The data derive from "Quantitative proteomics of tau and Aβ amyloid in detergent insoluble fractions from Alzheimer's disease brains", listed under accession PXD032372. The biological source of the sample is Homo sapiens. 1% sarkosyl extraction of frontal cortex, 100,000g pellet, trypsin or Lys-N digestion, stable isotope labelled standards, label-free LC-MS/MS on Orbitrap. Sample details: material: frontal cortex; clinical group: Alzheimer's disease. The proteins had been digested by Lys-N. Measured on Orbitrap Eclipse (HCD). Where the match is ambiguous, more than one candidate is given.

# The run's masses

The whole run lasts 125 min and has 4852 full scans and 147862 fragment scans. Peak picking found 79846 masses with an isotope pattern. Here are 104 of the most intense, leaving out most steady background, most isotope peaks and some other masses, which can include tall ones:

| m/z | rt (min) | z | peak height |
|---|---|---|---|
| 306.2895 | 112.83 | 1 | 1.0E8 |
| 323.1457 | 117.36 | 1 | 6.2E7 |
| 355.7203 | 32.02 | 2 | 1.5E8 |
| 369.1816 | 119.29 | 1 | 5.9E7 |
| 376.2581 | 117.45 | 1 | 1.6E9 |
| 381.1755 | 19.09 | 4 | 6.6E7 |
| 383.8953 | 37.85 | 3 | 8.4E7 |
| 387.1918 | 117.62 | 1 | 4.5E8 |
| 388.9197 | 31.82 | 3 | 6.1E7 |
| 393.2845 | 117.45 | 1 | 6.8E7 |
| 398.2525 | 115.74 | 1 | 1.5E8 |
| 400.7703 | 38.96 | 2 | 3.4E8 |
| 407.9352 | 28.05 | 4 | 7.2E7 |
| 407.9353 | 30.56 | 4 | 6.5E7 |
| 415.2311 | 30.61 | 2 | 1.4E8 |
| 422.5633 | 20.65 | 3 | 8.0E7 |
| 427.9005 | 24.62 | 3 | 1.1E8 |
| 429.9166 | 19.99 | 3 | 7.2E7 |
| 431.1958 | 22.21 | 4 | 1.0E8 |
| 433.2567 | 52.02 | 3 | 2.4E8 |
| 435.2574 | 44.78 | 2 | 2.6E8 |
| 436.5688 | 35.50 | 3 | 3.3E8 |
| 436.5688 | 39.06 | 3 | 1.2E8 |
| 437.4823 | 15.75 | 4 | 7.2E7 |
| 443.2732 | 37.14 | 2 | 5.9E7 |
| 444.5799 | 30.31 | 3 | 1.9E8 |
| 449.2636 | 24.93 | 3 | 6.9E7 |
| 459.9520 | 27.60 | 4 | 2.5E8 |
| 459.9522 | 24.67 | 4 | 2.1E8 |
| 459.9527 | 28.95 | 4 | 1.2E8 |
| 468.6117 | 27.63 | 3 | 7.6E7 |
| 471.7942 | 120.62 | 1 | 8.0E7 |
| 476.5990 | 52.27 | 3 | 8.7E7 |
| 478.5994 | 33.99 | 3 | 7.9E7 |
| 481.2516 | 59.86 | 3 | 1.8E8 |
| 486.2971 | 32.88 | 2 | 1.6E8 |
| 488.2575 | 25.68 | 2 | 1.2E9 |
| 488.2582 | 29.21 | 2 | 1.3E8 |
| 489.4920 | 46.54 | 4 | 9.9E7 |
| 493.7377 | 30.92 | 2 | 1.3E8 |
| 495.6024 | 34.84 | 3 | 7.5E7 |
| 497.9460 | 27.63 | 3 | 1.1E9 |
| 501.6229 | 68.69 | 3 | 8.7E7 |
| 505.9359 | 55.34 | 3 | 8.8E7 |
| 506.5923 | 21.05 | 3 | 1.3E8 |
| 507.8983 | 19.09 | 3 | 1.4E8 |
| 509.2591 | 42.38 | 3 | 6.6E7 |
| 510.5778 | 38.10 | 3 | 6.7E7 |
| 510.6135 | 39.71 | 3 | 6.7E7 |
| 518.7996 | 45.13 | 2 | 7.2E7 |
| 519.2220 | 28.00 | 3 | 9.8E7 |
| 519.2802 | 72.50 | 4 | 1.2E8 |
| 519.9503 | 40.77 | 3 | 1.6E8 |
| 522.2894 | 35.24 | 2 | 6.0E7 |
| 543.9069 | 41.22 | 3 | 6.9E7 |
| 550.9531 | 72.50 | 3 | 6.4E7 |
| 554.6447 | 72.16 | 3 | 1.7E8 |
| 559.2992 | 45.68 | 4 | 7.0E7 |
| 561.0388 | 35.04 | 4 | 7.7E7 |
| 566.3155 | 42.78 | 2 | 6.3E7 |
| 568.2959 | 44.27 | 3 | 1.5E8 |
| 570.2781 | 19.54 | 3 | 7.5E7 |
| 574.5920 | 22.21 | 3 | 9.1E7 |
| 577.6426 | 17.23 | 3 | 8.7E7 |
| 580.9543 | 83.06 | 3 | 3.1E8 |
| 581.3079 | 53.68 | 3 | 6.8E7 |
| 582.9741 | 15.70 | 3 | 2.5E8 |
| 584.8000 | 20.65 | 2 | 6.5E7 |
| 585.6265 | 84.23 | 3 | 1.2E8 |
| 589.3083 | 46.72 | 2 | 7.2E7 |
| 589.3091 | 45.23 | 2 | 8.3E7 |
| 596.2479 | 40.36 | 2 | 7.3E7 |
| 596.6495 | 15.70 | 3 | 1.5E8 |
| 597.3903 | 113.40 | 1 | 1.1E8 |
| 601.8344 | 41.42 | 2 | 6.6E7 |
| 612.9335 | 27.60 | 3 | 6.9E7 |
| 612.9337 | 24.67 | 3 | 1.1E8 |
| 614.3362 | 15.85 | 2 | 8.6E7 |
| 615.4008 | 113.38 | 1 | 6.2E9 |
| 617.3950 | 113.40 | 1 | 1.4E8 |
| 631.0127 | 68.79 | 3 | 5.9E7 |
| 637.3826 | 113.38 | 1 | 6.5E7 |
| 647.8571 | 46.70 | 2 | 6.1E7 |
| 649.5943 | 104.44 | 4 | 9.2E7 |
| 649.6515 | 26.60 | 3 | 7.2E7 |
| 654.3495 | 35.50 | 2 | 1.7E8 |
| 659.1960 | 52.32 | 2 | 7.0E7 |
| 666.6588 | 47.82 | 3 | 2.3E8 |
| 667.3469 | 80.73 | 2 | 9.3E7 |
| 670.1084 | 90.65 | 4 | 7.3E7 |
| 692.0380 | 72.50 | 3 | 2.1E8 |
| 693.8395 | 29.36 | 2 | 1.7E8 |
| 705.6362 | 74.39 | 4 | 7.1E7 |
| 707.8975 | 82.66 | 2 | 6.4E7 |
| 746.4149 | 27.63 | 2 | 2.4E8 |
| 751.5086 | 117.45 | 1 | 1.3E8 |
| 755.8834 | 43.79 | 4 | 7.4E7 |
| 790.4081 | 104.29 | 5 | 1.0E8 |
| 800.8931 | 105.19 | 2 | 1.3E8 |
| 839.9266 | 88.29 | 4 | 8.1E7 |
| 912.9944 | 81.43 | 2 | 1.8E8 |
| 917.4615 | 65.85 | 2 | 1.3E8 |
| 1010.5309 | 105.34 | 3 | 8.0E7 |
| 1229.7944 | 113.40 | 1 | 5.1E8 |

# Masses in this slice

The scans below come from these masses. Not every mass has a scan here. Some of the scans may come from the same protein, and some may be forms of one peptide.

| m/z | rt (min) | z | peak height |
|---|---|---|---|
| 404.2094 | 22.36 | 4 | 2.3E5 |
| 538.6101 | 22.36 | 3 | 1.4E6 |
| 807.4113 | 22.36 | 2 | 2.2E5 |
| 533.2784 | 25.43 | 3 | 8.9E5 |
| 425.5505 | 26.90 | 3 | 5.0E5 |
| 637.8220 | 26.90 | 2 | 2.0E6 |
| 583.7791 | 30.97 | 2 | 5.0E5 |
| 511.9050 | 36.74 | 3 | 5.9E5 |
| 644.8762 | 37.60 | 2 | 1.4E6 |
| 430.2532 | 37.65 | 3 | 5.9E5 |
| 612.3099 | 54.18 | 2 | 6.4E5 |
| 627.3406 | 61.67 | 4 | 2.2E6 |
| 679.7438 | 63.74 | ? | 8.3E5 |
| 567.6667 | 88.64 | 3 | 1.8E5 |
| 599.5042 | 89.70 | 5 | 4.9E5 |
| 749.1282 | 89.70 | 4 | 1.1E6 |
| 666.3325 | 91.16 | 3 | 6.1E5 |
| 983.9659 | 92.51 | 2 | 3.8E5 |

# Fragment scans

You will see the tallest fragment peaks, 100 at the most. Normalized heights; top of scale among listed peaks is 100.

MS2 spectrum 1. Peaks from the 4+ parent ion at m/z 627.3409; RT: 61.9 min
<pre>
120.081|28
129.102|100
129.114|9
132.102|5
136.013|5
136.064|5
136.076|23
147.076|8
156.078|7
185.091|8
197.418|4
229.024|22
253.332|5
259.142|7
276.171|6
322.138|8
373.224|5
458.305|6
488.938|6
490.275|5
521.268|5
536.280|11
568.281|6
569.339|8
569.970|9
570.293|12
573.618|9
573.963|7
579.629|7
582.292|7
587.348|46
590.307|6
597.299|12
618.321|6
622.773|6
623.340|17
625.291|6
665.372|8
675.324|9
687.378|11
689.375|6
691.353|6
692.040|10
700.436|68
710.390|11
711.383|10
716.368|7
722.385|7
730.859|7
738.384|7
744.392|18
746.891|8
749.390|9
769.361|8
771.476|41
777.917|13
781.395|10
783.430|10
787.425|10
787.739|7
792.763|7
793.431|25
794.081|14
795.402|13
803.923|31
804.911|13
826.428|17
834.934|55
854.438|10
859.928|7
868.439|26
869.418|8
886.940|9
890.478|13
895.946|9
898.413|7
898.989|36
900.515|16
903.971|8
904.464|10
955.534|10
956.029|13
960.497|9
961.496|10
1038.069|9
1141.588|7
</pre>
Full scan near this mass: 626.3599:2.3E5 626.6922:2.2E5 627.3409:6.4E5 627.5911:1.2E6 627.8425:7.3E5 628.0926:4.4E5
Rank 1: KFSAYIKNSRPEANEALERGLL
Assignment confidence: 0.99
From: Chloride intracellular channel protein 4 (CLIC4, Q9Y696)
Fragment annotation:
m/z 120.081: immonium F
m/z 129.114: immonium R
m/z 132.102: y1
m/z 136.076: immonium Y
m/z 259.142: b2-NH3
m/z 276.171: b2
m/z 322.138: SAY internal
m/z 458.305: y4
m/z 536.280: b14 3+
m/z 569.339: y5-H2O
m/z 587.348: y5
m/z 597.299: b5
m/z 700.436: y6
m/z 710.390: b6
m/z 711.383: b12 2+
m/z 738.384: b13-NH3 2+
m/z 744.392: y20 3+
m/z 746.891: b13 2+
m/z 771.476: y7
m/z 777.917: y14 2+
m/z 793.431: y21 3+
m/z 795.402: b14-NH3 2+
m/z 803.923: b14 2+
m/z 826.428: y15-NH3 2+
m/z 834.934: y15 2+
m/z 859.928: b15-NH3 2+
m/z 868.439: b15 2+
m/z 890.478: y16-NH3 2+
m/z 898.989: y16 2+
m/z 900.515: y8
m/z 903.971: b16 2+
m/z 955.534: y17 2+
m/z 956.029: y17 2+ isotope
m/z 960.497: b17 2+

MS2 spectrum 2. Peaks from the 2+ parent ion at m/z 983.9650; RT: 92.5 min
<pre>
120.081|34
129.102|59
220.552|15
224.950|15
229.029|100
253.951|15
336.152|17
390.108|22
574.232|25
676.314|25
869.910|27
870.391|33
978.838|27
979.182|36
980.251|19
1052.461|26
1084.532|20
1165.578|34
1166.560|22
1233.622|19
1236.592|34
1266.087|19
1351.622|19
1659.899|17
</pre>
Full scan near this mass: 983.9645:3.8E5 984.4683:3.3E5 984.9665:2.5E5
Rank 1: KFLDGNEM[+15.9949]TLADC[+57.0215]NLLP
Assignment confidence: 0.90
From: Chloride intracellular channel protein 4 (CLIC4, Q9Y696)
Fragment annotation:
m/z 120.081: immonium F
m/z 390.108: DC[+57.0215]N internal
m/z 676.314: b12 2+
m/z 1236.592: b11
m/z 1351.622: b12

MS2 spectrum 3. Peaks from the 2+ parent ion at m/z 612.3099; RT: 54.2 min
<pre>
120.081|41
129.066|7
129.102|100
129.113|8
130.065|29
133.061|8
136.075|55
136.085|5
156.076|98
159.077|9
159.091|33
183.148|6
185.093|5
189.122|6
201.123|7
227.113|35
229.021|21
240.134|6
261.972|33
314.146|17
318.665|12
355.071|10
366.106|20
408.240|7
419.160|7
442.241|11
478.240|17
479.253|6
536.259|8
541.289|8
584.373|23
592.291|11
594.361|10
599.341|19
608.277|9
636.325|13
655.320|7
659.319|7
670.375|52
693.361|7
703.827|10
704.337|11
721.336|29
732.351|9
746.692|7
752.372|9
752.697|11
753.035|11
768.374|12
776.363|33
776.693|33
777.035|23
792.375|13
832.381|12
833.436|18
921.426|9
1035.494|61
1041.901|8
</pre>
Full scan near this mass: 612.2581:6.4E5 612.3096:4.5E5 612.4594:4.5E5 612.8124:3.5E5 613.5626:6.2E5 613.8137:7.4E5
Rank 1: KEVEIAYSDVA
Assignment confidence: 0.90
From: Chloride intracellular channel protein 4 (CLIC4, Q9Y696)
Fragment annotation:
m/z 136.075: immonium Y
m/z 189.122: y2
m/z 240.134: b2-H2O
m/z 599.341: b5
m/z 670.375: b6
m/z 833.436: b7
m/z 1035.494: b9

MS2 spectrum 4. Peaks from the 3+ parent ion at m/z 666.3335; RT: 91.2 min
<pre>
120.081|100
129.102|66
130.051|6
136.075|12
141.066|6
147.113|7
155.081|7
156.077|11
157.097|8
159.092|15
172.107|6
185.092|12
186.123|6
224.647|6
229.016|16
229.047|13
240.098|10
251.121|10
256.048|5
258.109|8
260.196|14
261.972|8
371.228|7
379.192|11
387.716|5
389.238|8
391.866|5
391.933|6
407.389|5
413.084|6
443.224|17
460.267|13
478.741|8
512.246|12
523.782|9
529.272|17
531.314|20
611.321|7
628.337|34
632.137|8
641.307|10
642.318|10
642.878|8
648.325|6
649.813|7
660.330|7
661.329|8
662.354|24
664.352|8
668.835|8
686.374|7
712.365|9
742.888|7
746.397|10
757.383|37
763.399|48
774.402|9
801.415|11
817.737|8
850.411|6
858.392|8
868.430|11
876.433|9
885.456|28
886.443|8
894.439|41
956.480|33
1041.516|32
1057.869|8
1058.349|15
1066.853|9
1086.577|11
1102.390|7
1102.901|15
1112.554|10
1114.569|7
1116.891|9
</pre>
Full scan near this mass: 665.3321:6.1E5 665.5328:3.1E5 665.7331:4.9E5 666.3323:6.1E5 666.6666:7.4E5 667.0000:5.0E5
Rank 1: KNATNVEQAFMTMAAEIK
Assignment confidence: 0.99
From: Ras-related protein Rab-1B (RAB1B, Q9H0U4) (or a close relative)
Fragment annotation:
m/z 120.081: immonium F
m/z 129.102: y1-H2O
m/z 147.113: y1
m/z 240.098: EQ-H2O internal
m/z 258.109: EQ internal
m/z 260.196: y2
m/z 371.228: y3-H2O
m/z 379.192: b7 2+
m/z 389.238: y3
m/z 443.224: b8 2+
m/z 460.267: y4
m/z 478.741: b9 2+
m/z 512.246: b5-NH3
m/z 529.272: b5
m/z 531.314: y5
m/z 611.321: b6-NH3
m/z 628.337: b6
m/z 660.330: precursor-H2O 3+
m/z 662.354: y6
m/z 757.383: b7
m/z 763.399: y7
m/z 876.433: y8-H2O
m/z 885.456: b8
m/z 894.439: y8
m/z 956.480: b9
m/z 1041.516: y9
m/z 1112.554: y10

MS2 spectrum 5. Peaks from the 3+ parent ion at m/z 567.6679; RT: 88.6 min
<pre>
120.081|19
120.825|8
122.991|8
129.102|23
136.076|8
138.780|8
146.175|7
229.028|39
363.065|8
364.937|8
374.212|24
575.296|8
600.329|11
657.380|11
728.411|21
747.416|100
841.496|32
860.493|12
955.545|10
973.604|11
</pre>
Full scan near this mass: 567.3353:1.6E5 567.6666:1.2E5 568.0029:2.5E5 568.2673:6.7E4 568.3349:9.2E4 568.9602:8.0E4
Rank 1: KLIGNMALLPIRSQF
Assignment confidence: 0.90
From: Actin-related protein 2/3 complex subunit 3 (ARPC3, O15145)
Fragment annotation:
m/z 120.081: immonium F
m/z 374.212: y6 2+
m/z 657.380: b6
m/z 728.411: b7
m/z 747.416: y6
m/z 841.496: b8
m/z 860.493: y7

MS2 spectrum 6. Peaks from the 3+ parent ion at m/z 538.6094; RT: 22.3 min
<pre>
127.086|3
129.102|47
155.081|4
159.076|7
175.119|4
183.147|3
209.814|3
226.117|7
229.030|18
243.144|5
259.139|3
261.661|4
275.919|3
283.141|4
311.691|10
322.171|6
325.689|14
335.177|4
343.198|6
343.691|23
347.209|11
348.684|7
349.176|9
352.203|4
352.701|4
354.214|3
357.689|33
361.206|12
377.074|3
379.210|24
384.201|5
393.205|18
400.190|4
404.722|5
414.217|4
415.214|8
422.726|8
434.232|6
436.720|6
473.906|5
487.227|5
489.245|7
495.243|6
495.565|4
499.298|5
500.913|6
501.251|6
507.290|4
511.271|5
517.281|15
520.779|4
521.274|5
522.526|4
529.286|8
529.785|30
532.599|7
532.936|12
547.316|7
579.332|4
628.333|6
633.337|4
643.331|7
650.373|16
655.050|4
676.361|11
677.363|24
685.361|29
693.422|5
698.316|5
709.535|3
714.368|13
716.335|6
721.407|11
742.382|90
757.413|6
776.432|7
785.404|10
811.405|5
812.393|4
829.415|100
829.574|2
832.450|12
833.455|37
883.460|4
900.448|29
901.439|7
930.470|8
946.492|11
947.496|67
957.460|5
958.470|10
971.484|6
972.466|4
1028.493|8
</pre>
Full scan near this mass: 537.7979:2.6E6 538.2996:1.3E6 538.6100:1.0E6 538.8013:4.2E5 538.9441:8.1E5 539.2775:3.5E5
Rank 1: KRM[+15.9949]GPGAASGGERPNL
Assignment confidence: 0.98
From: Ras-related protein Rab-1B (RAB1B, Q9H0U4)
Fragment annotation:
m/z 226.117: PGA internal
m/z 283.141: GPGA internal
m/z 322.171: b6 2+
m/z 343.198: y3
m/z 348.684: b7-H2O 2+
m/z 349.176: b7-NH3 2+
m/z 357.689: b7 2+
m/z 384.201: b8-H2O 2+
m/z 393.205: b8 2+
m/z 400.190: GGER internal
m/z 415.214: y8 2+
m/z 436.720: b9 2+
m/z 499.298: y4
m/z 532.599: precursor-H2O 3+
m/z 532.936: precursor-NH3 3+
m/z 579.332: b6-CH4SO
m/z 628.333: y5
m/z 643.331: b6
m/z 650.373: b7-CH4SO
m/z 685.361: y6
m/z 714.368: b7
m/z 721.407: b8-CH4SO
m/z 742.382: y7
m/z 757.413: a8
m/z 785.404: b8
m/z 811.405: y8-H2O
m/z 812.393: y8-NH3
m/z 829.415: y8
m/z 900.448: y9
m/z 971.484: y10
m/z 1028.493: y11

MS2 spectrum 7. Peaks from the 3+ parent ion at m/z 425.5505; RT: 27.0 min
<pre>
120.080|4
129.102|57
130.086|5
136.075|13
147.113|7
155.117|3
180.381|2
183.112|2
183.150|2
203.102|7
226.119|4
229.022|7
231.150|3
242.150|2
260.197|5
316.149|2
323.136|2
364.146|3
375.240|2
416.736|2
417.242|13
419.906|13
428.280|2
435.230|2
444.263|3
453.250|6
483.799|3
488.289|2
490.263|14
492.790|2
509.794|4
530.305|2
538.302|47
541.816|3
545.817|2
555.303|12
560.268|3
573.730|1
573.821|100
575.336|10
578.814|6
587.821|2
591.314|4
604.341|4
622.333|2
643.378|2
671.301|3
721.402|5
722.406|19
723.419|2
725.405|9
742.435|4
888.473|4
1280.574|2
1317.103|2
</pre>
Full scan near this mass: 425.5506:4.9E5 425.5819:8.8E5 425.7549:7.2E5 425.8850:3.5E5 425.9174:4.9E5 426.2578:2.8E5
Rank 1: KVFDPQNDKPS
Assignment confidence: 0.90
From: Actin-related protein 2/3 complex subunit 3 (ARPC3, O15145)
Fragment annotation:
m/z 120.080: immonium F
m/z 203.102: y2
m/z 375.240: b3
m/z 490.263: b4
m/z 560.268: y5
m/z 671.301: y6-NH3

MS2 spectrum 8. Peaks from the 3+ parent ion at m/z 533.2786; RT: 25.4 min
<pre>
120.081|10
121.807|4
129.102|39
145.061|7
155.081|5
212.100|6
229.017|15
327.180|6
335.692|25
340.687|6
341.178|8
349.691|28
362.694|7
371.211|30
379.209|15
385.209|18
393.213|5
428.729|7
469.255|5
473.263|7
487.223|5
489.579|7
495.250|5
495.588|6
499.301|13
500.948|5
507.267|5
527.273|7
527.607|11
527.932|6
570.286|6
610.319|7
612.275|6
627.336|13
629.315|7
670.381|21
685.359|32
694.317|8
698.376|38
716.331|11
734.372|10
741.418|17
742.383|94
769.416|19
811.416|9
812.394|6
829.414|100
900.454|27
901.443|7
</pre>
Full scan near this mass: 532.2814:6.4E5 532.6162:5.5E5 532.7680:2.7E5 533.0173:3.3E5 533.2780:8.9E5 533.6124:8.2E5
Against scan 6, the neutral mass is about 15.99 Da lighter. Recurring here: that scan's y4, y6, y7, y8 and y9. Moved by the same mass, divided by the ion's charge: scan 6's b6 to 627.336, b7 to 698.376, b7 2+ to 349.691, b8 to 769.416, b8 2+ to 385.209.
Rank 1: KRMGPGAASGGERPNL
Assignment confidence: 0.90
From: Ras-related protein Rab-1B (RAB1B, Q9H0U4)
Fragment annotation:
m/z 145.061: SG internal
m/z 155.081: GP internal
m/z 212.100: PN internal
m/z 340.687: b7-H2O 2+
m/z 341.178: b7-NH3 2+
m/z 349.691: b7 2+
m/z 362.694: y7-H2O 2+
m/z 385.209: b8 2+
m/z 428.729: b9 2+
m/z 473.263: b4
m/z 499.301: y4
m/z 527.273: precursor-H2O 3+
m/z 527.607: precursor-NH3 3+
m/z 610.319: b6-NH3
m/z 627.336: b6
m/z 670.381: a7
m/z 685.359: y6
m/z 698.376: b7
m/z 741.418: a8
m/z 742.383: y7
m/z 769.416: b8
m/z 811.416: y8-H2O
m/z 812.394: y8-NH3
m/z 829.414: y8
m/z 900.454: y9

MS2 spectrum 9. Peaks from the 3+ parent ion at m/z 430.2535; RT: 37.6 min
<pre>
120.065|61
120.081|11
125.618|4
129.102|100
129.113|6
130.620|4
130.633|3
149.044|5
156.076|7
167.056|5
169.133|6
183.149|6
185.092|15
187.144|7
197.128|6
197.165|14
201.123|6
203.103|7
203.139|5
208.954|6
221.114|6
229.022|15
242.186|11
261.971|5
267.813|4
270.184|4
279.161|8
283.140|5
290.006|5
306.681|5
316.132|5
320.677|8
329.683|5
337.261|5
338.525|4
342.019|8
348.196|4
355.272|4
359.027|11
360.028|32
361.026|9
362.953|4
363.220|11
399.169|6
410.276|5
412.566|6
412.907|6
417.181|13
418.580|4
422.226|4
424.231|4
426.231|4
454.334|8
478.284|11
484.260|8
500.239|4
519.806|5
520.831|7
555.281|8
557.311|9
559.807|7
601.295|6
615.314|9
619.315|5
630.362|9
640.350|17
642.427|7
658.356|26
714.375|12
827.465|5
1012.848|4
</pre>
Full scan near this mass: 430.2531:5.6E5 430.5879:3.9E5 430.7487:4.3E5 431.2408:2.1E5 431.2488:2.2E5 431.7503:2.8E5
Rank 1: KLLVGNKSDLTT
Assignment confidence: 0.99
From: Ras-related protein Rab-1B (RAB1B, Q9H0U4) (or a close relative)
Fragment annotation:
m/z 120.065: y1
m/z 169.133: b3-H2O 2+
m/z 203.103: y2-H2O
m/z 221.114: y2
m/z 242.186: b2
m/z 337.261: b3-H2O
m/z 355.272: b3
m/z 454.334: b4
m/z 478.284: b9 2+

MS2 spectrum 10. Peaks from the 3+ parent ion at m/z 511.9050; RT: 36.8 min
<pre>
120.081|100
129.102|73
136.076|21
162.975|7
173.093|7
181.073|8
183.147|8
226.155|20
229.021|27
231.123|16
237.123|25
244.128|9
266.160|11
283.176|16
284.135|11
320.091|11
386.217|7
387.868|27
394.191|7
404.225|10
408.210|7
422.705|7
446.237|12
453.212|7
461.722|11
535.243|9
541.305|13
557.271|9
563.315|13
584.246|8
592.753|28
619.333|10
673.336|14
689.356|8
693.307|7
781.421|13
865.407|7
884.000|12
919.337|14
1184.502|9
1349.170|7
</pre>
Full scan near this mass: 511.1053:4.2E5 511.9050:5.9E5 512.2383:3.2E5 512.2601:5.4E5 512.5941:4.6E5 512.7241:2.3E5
Rank 1: KHPESNTAGM[+15.9949]DIFA
Assignment confidence: 0.90
From: Chloride intracellular channel protein 4 (CLIC4, Q9Y696)
Fragment annotation:
m/z 120.081: immonium F
m/z 237.123: y2
m/z 266.160: b2
m/z 320.091: GM[+15.9949]D internal
m/z 453.212: b9-NH3 2+
m/z 461.722: b9 2+
m/z 535.243: b10 2+
m/z 584.246: b11-NH3 2+
m/z 592.753: b11 2+
m/z 865.407: b8
m/z 1184.502: b11

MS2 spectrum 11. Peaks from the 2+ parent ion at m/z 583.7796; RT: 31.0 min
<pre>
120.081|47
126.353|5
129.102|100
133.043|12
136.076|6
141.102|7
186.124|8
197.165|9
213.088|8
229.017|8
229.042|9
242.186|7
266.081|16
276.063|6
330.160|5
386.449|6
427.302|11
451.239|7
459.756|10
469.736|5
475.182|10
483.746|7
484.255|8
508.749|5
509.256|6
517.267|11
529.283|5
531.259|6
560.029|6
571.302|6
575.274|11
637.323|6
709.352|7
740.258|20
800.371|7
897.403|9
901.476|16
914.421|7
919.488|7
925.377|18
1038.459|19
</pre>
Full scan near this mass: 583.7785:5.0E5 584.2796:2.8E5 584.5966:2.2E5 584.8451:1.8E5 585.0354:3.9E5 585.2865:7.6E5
Rank 1: KLGKPDFDC[+57.0215]S
Assignment confidence: 0.99
From: FAD-linked sulfhydryl oxidase ALR (GFER, P55789)
Fragment annotation:
m/z 120.081: immonium F
m/z 133.043: immonium C(cam)
m/z 242.186: b2
m/z 266.081: y2
m/z 427.302: b4
m/z 451.239: b8 2+
m/z 475.182: PDFD internal
m/z 531.259: b9 2+
m/z 575.274: precursor-NH3 2+
m/z 740.258: y6
m/z 901.476: b8
m/z 925.377: y8
m/z 1038.459: y9

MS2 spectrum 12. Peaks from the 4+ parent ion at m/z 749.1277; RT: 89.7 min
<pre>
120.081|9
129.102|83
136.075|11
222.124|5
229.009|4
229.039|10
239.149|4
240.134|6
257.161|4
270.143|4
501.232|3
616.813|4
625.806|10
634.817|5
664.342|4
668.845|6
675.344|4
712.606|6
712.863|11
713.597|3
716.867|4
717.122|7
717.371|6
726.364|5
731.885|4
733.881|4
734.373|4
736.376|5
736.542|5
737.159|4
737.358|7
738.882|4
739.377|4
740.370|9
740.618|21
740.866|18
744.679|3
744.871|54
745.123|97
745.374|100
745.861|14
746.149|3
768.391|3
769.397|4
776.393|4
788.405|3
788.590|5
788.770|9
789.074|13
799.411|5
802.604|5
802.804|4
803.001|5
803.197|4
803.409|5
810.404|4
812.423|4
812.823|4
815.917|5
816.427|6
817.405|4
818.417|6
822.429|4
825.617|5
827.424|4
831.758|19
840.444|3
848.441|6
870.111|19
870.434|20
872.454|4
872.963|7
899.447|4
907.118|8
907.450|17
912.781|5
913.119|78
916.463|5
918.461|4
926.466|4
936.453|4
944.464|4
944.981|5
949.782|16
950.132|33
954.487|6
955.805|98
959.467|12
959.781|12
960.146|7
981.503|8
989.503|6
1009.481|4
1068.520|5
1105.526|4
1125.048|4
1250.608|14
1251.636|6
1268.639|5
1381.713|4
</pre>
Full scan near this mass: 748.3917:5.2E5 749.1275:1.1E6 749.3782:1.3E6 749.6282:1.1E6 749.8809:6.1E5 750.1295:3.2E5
Rank 1: KQEDEVMRAYLQQLRQETGLRLC[+57.0215]E
Assignment confidence: 0.90
From: Actin-related protein 2/3 complex subunit 3 (ARPC3, O15145)
Fragment annotation:
m/z 120.081: b2-H2O 2+
m/z 136.075: immonium Y
m/z 239.149: b2-H2O
m/z 240.134: b2-NH3
m/z 257.161: b2
m/z 501.232: b4
m/z 625.806: b10 2+
m/z 737.358: b12-H2O 2+
m/z 744.871: precursor-NH3 4+
m/z 745.123: precursor-NH3 4+ isotope
m/z 745.374: precursor-NH3 4+ 2nd isotope
m/z 810.404: b13 2+
m/z 815.917: y13 2+
m/z 831.758: y20 3+
m/z 848.441: y7
m/z 870.111: y21 3+
m/z 872.454: y14 2+
m/z 872.963: y14 2+ isotope
m/z 913.119: y22 3+
m/z 944.981: b15 2+
m/z 955.805: y23 3+
m/z 959.467: y8-H2O
m/z 989.503: y16 2+
m/z 1105.526: y9
m/z 1250.608: b10

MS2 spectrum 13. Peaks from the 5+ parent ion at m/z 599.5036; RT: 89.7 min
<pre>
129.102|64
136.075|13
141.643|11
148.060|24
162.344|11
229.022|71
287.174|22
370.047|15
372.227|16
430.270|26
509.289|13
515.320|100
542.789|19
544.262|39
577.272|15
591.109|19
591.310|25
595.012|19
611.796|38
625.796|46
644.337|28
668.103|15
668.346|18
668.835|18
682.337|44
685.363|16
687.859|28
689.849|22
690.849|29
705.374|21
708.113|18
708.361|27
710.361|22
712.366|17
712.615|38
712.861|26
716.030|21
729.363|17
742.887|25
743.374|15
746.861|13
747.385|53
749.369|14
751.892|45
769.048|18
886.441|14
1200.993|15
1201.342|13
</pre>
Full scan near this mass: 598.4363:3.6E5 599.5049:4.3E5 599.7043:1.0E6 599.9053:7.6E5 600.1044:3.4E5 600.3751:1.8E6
Rank 1: KQEDEVMRAYLQQLRQETGLRLC[+57.0215]E
Assignment confidence: 0.90
From: Actin-related protein 2/3 complex subunit 3 (ARPC3, O15145)
Fragment annotation:
m/z 136.075: immonium Y
m/z 148.060: y1
m/z 544.262: b9 2+
m/z 577.272: y4
m/z 625.796: b10 2+
m/z 682.337: b11 2+
m/z 687.859: y11 2+
m/z 716.030: b17 3+
m/z 729.363: y6-H2O
m/z 742.887: y12-H2O 2+
m/z 743.374: y12-NH3 2+
m/z 747.385: y6
m/z 751.892: y12 2+

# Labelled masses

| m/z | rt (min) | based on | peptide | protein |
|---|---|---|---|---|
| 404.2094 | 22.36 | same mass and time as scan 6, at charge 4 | KRM[+15.9949]GPGAASGGERPNL | RAB1B |
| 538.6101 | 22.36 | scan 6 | KRM[+15.9949]GPGAASGGERPNL | RAB1B |
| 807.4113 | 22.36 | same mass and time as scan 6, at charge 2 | KRM[+15.9949]GPGAASGGERPNL | RAB1B |
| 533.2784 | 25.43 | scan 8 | KRMGPGAASGGERPNL | RAB1B |
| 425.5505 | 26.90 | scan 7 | KVFDPQNDKPS | ARPC3 |
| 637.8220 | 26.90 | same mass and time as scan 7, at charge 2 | KVFDPQNDKPS | ARPC3 |
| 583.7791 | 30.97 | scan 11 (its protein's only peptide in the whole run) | KLGKPDFDC[+57.0215]S | GFER (rests on one peptide) |
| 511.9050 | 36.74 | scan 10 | KHPESNTAGM[+15.9949]DIFA | CLIC4 |
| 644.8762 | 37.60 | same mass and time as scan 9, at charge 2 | KLLVGNKSDLTT | RAB1B (or a close relative) |
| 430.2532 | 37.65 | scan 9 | KLLVGNKSDLTT | RAB1B (or a close relative) |
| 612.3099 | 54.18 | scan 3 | KEVEIAYSDVA | CLIC4 |
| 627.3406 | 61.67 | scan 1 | KFSAYIKNSRPEANEALERGLL | CLIC4 |
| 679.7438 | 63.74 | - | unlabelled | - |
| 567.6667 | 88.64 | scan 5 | KLIGNMALLPIRSQF | ARPC3 |
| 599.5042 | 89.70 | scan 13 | KQEDEVMRAYLQQLRQETGLRLC[+57.0215]E | ARPC3 |
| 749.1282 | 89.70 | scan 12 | KQEDEVMRAYLQQLRQETGLRLC[+57.0215]E | ARPC3 |
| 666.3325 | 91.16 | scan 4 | KNATNVEQAFMTMAAEIK | RAB1B (or a close relative) |
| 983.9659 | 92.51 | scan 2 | KFLDGNEM[+15.9949]TLADC[+57.0215]NLLP | CLIC4 |

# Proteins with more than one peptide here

- Scans 1, 2, 3 and 10: 4 peptides of Chloride intracellular channel protein 4 (CLIC4, Q9Y696). These scans cover residues 110-145, 177-193 and 238-248 of its 253 residues.
- Scans 4, 6, 8 and 9: 3 peptides of Ras-related protein Rab-1B (RAB1B, Q9H0U4). These scans cover residues 116-127 and 153-186 of its 201 residues. 2 of the peptides could also come from a close relative.
- Scans 5, 7, 12 and 13: 3 peptides of Actin-related protein 2/3 complex subunit 3 (ARPC3, O15145). These scans cover residues 14-28 and 123-157 of its 178 residues.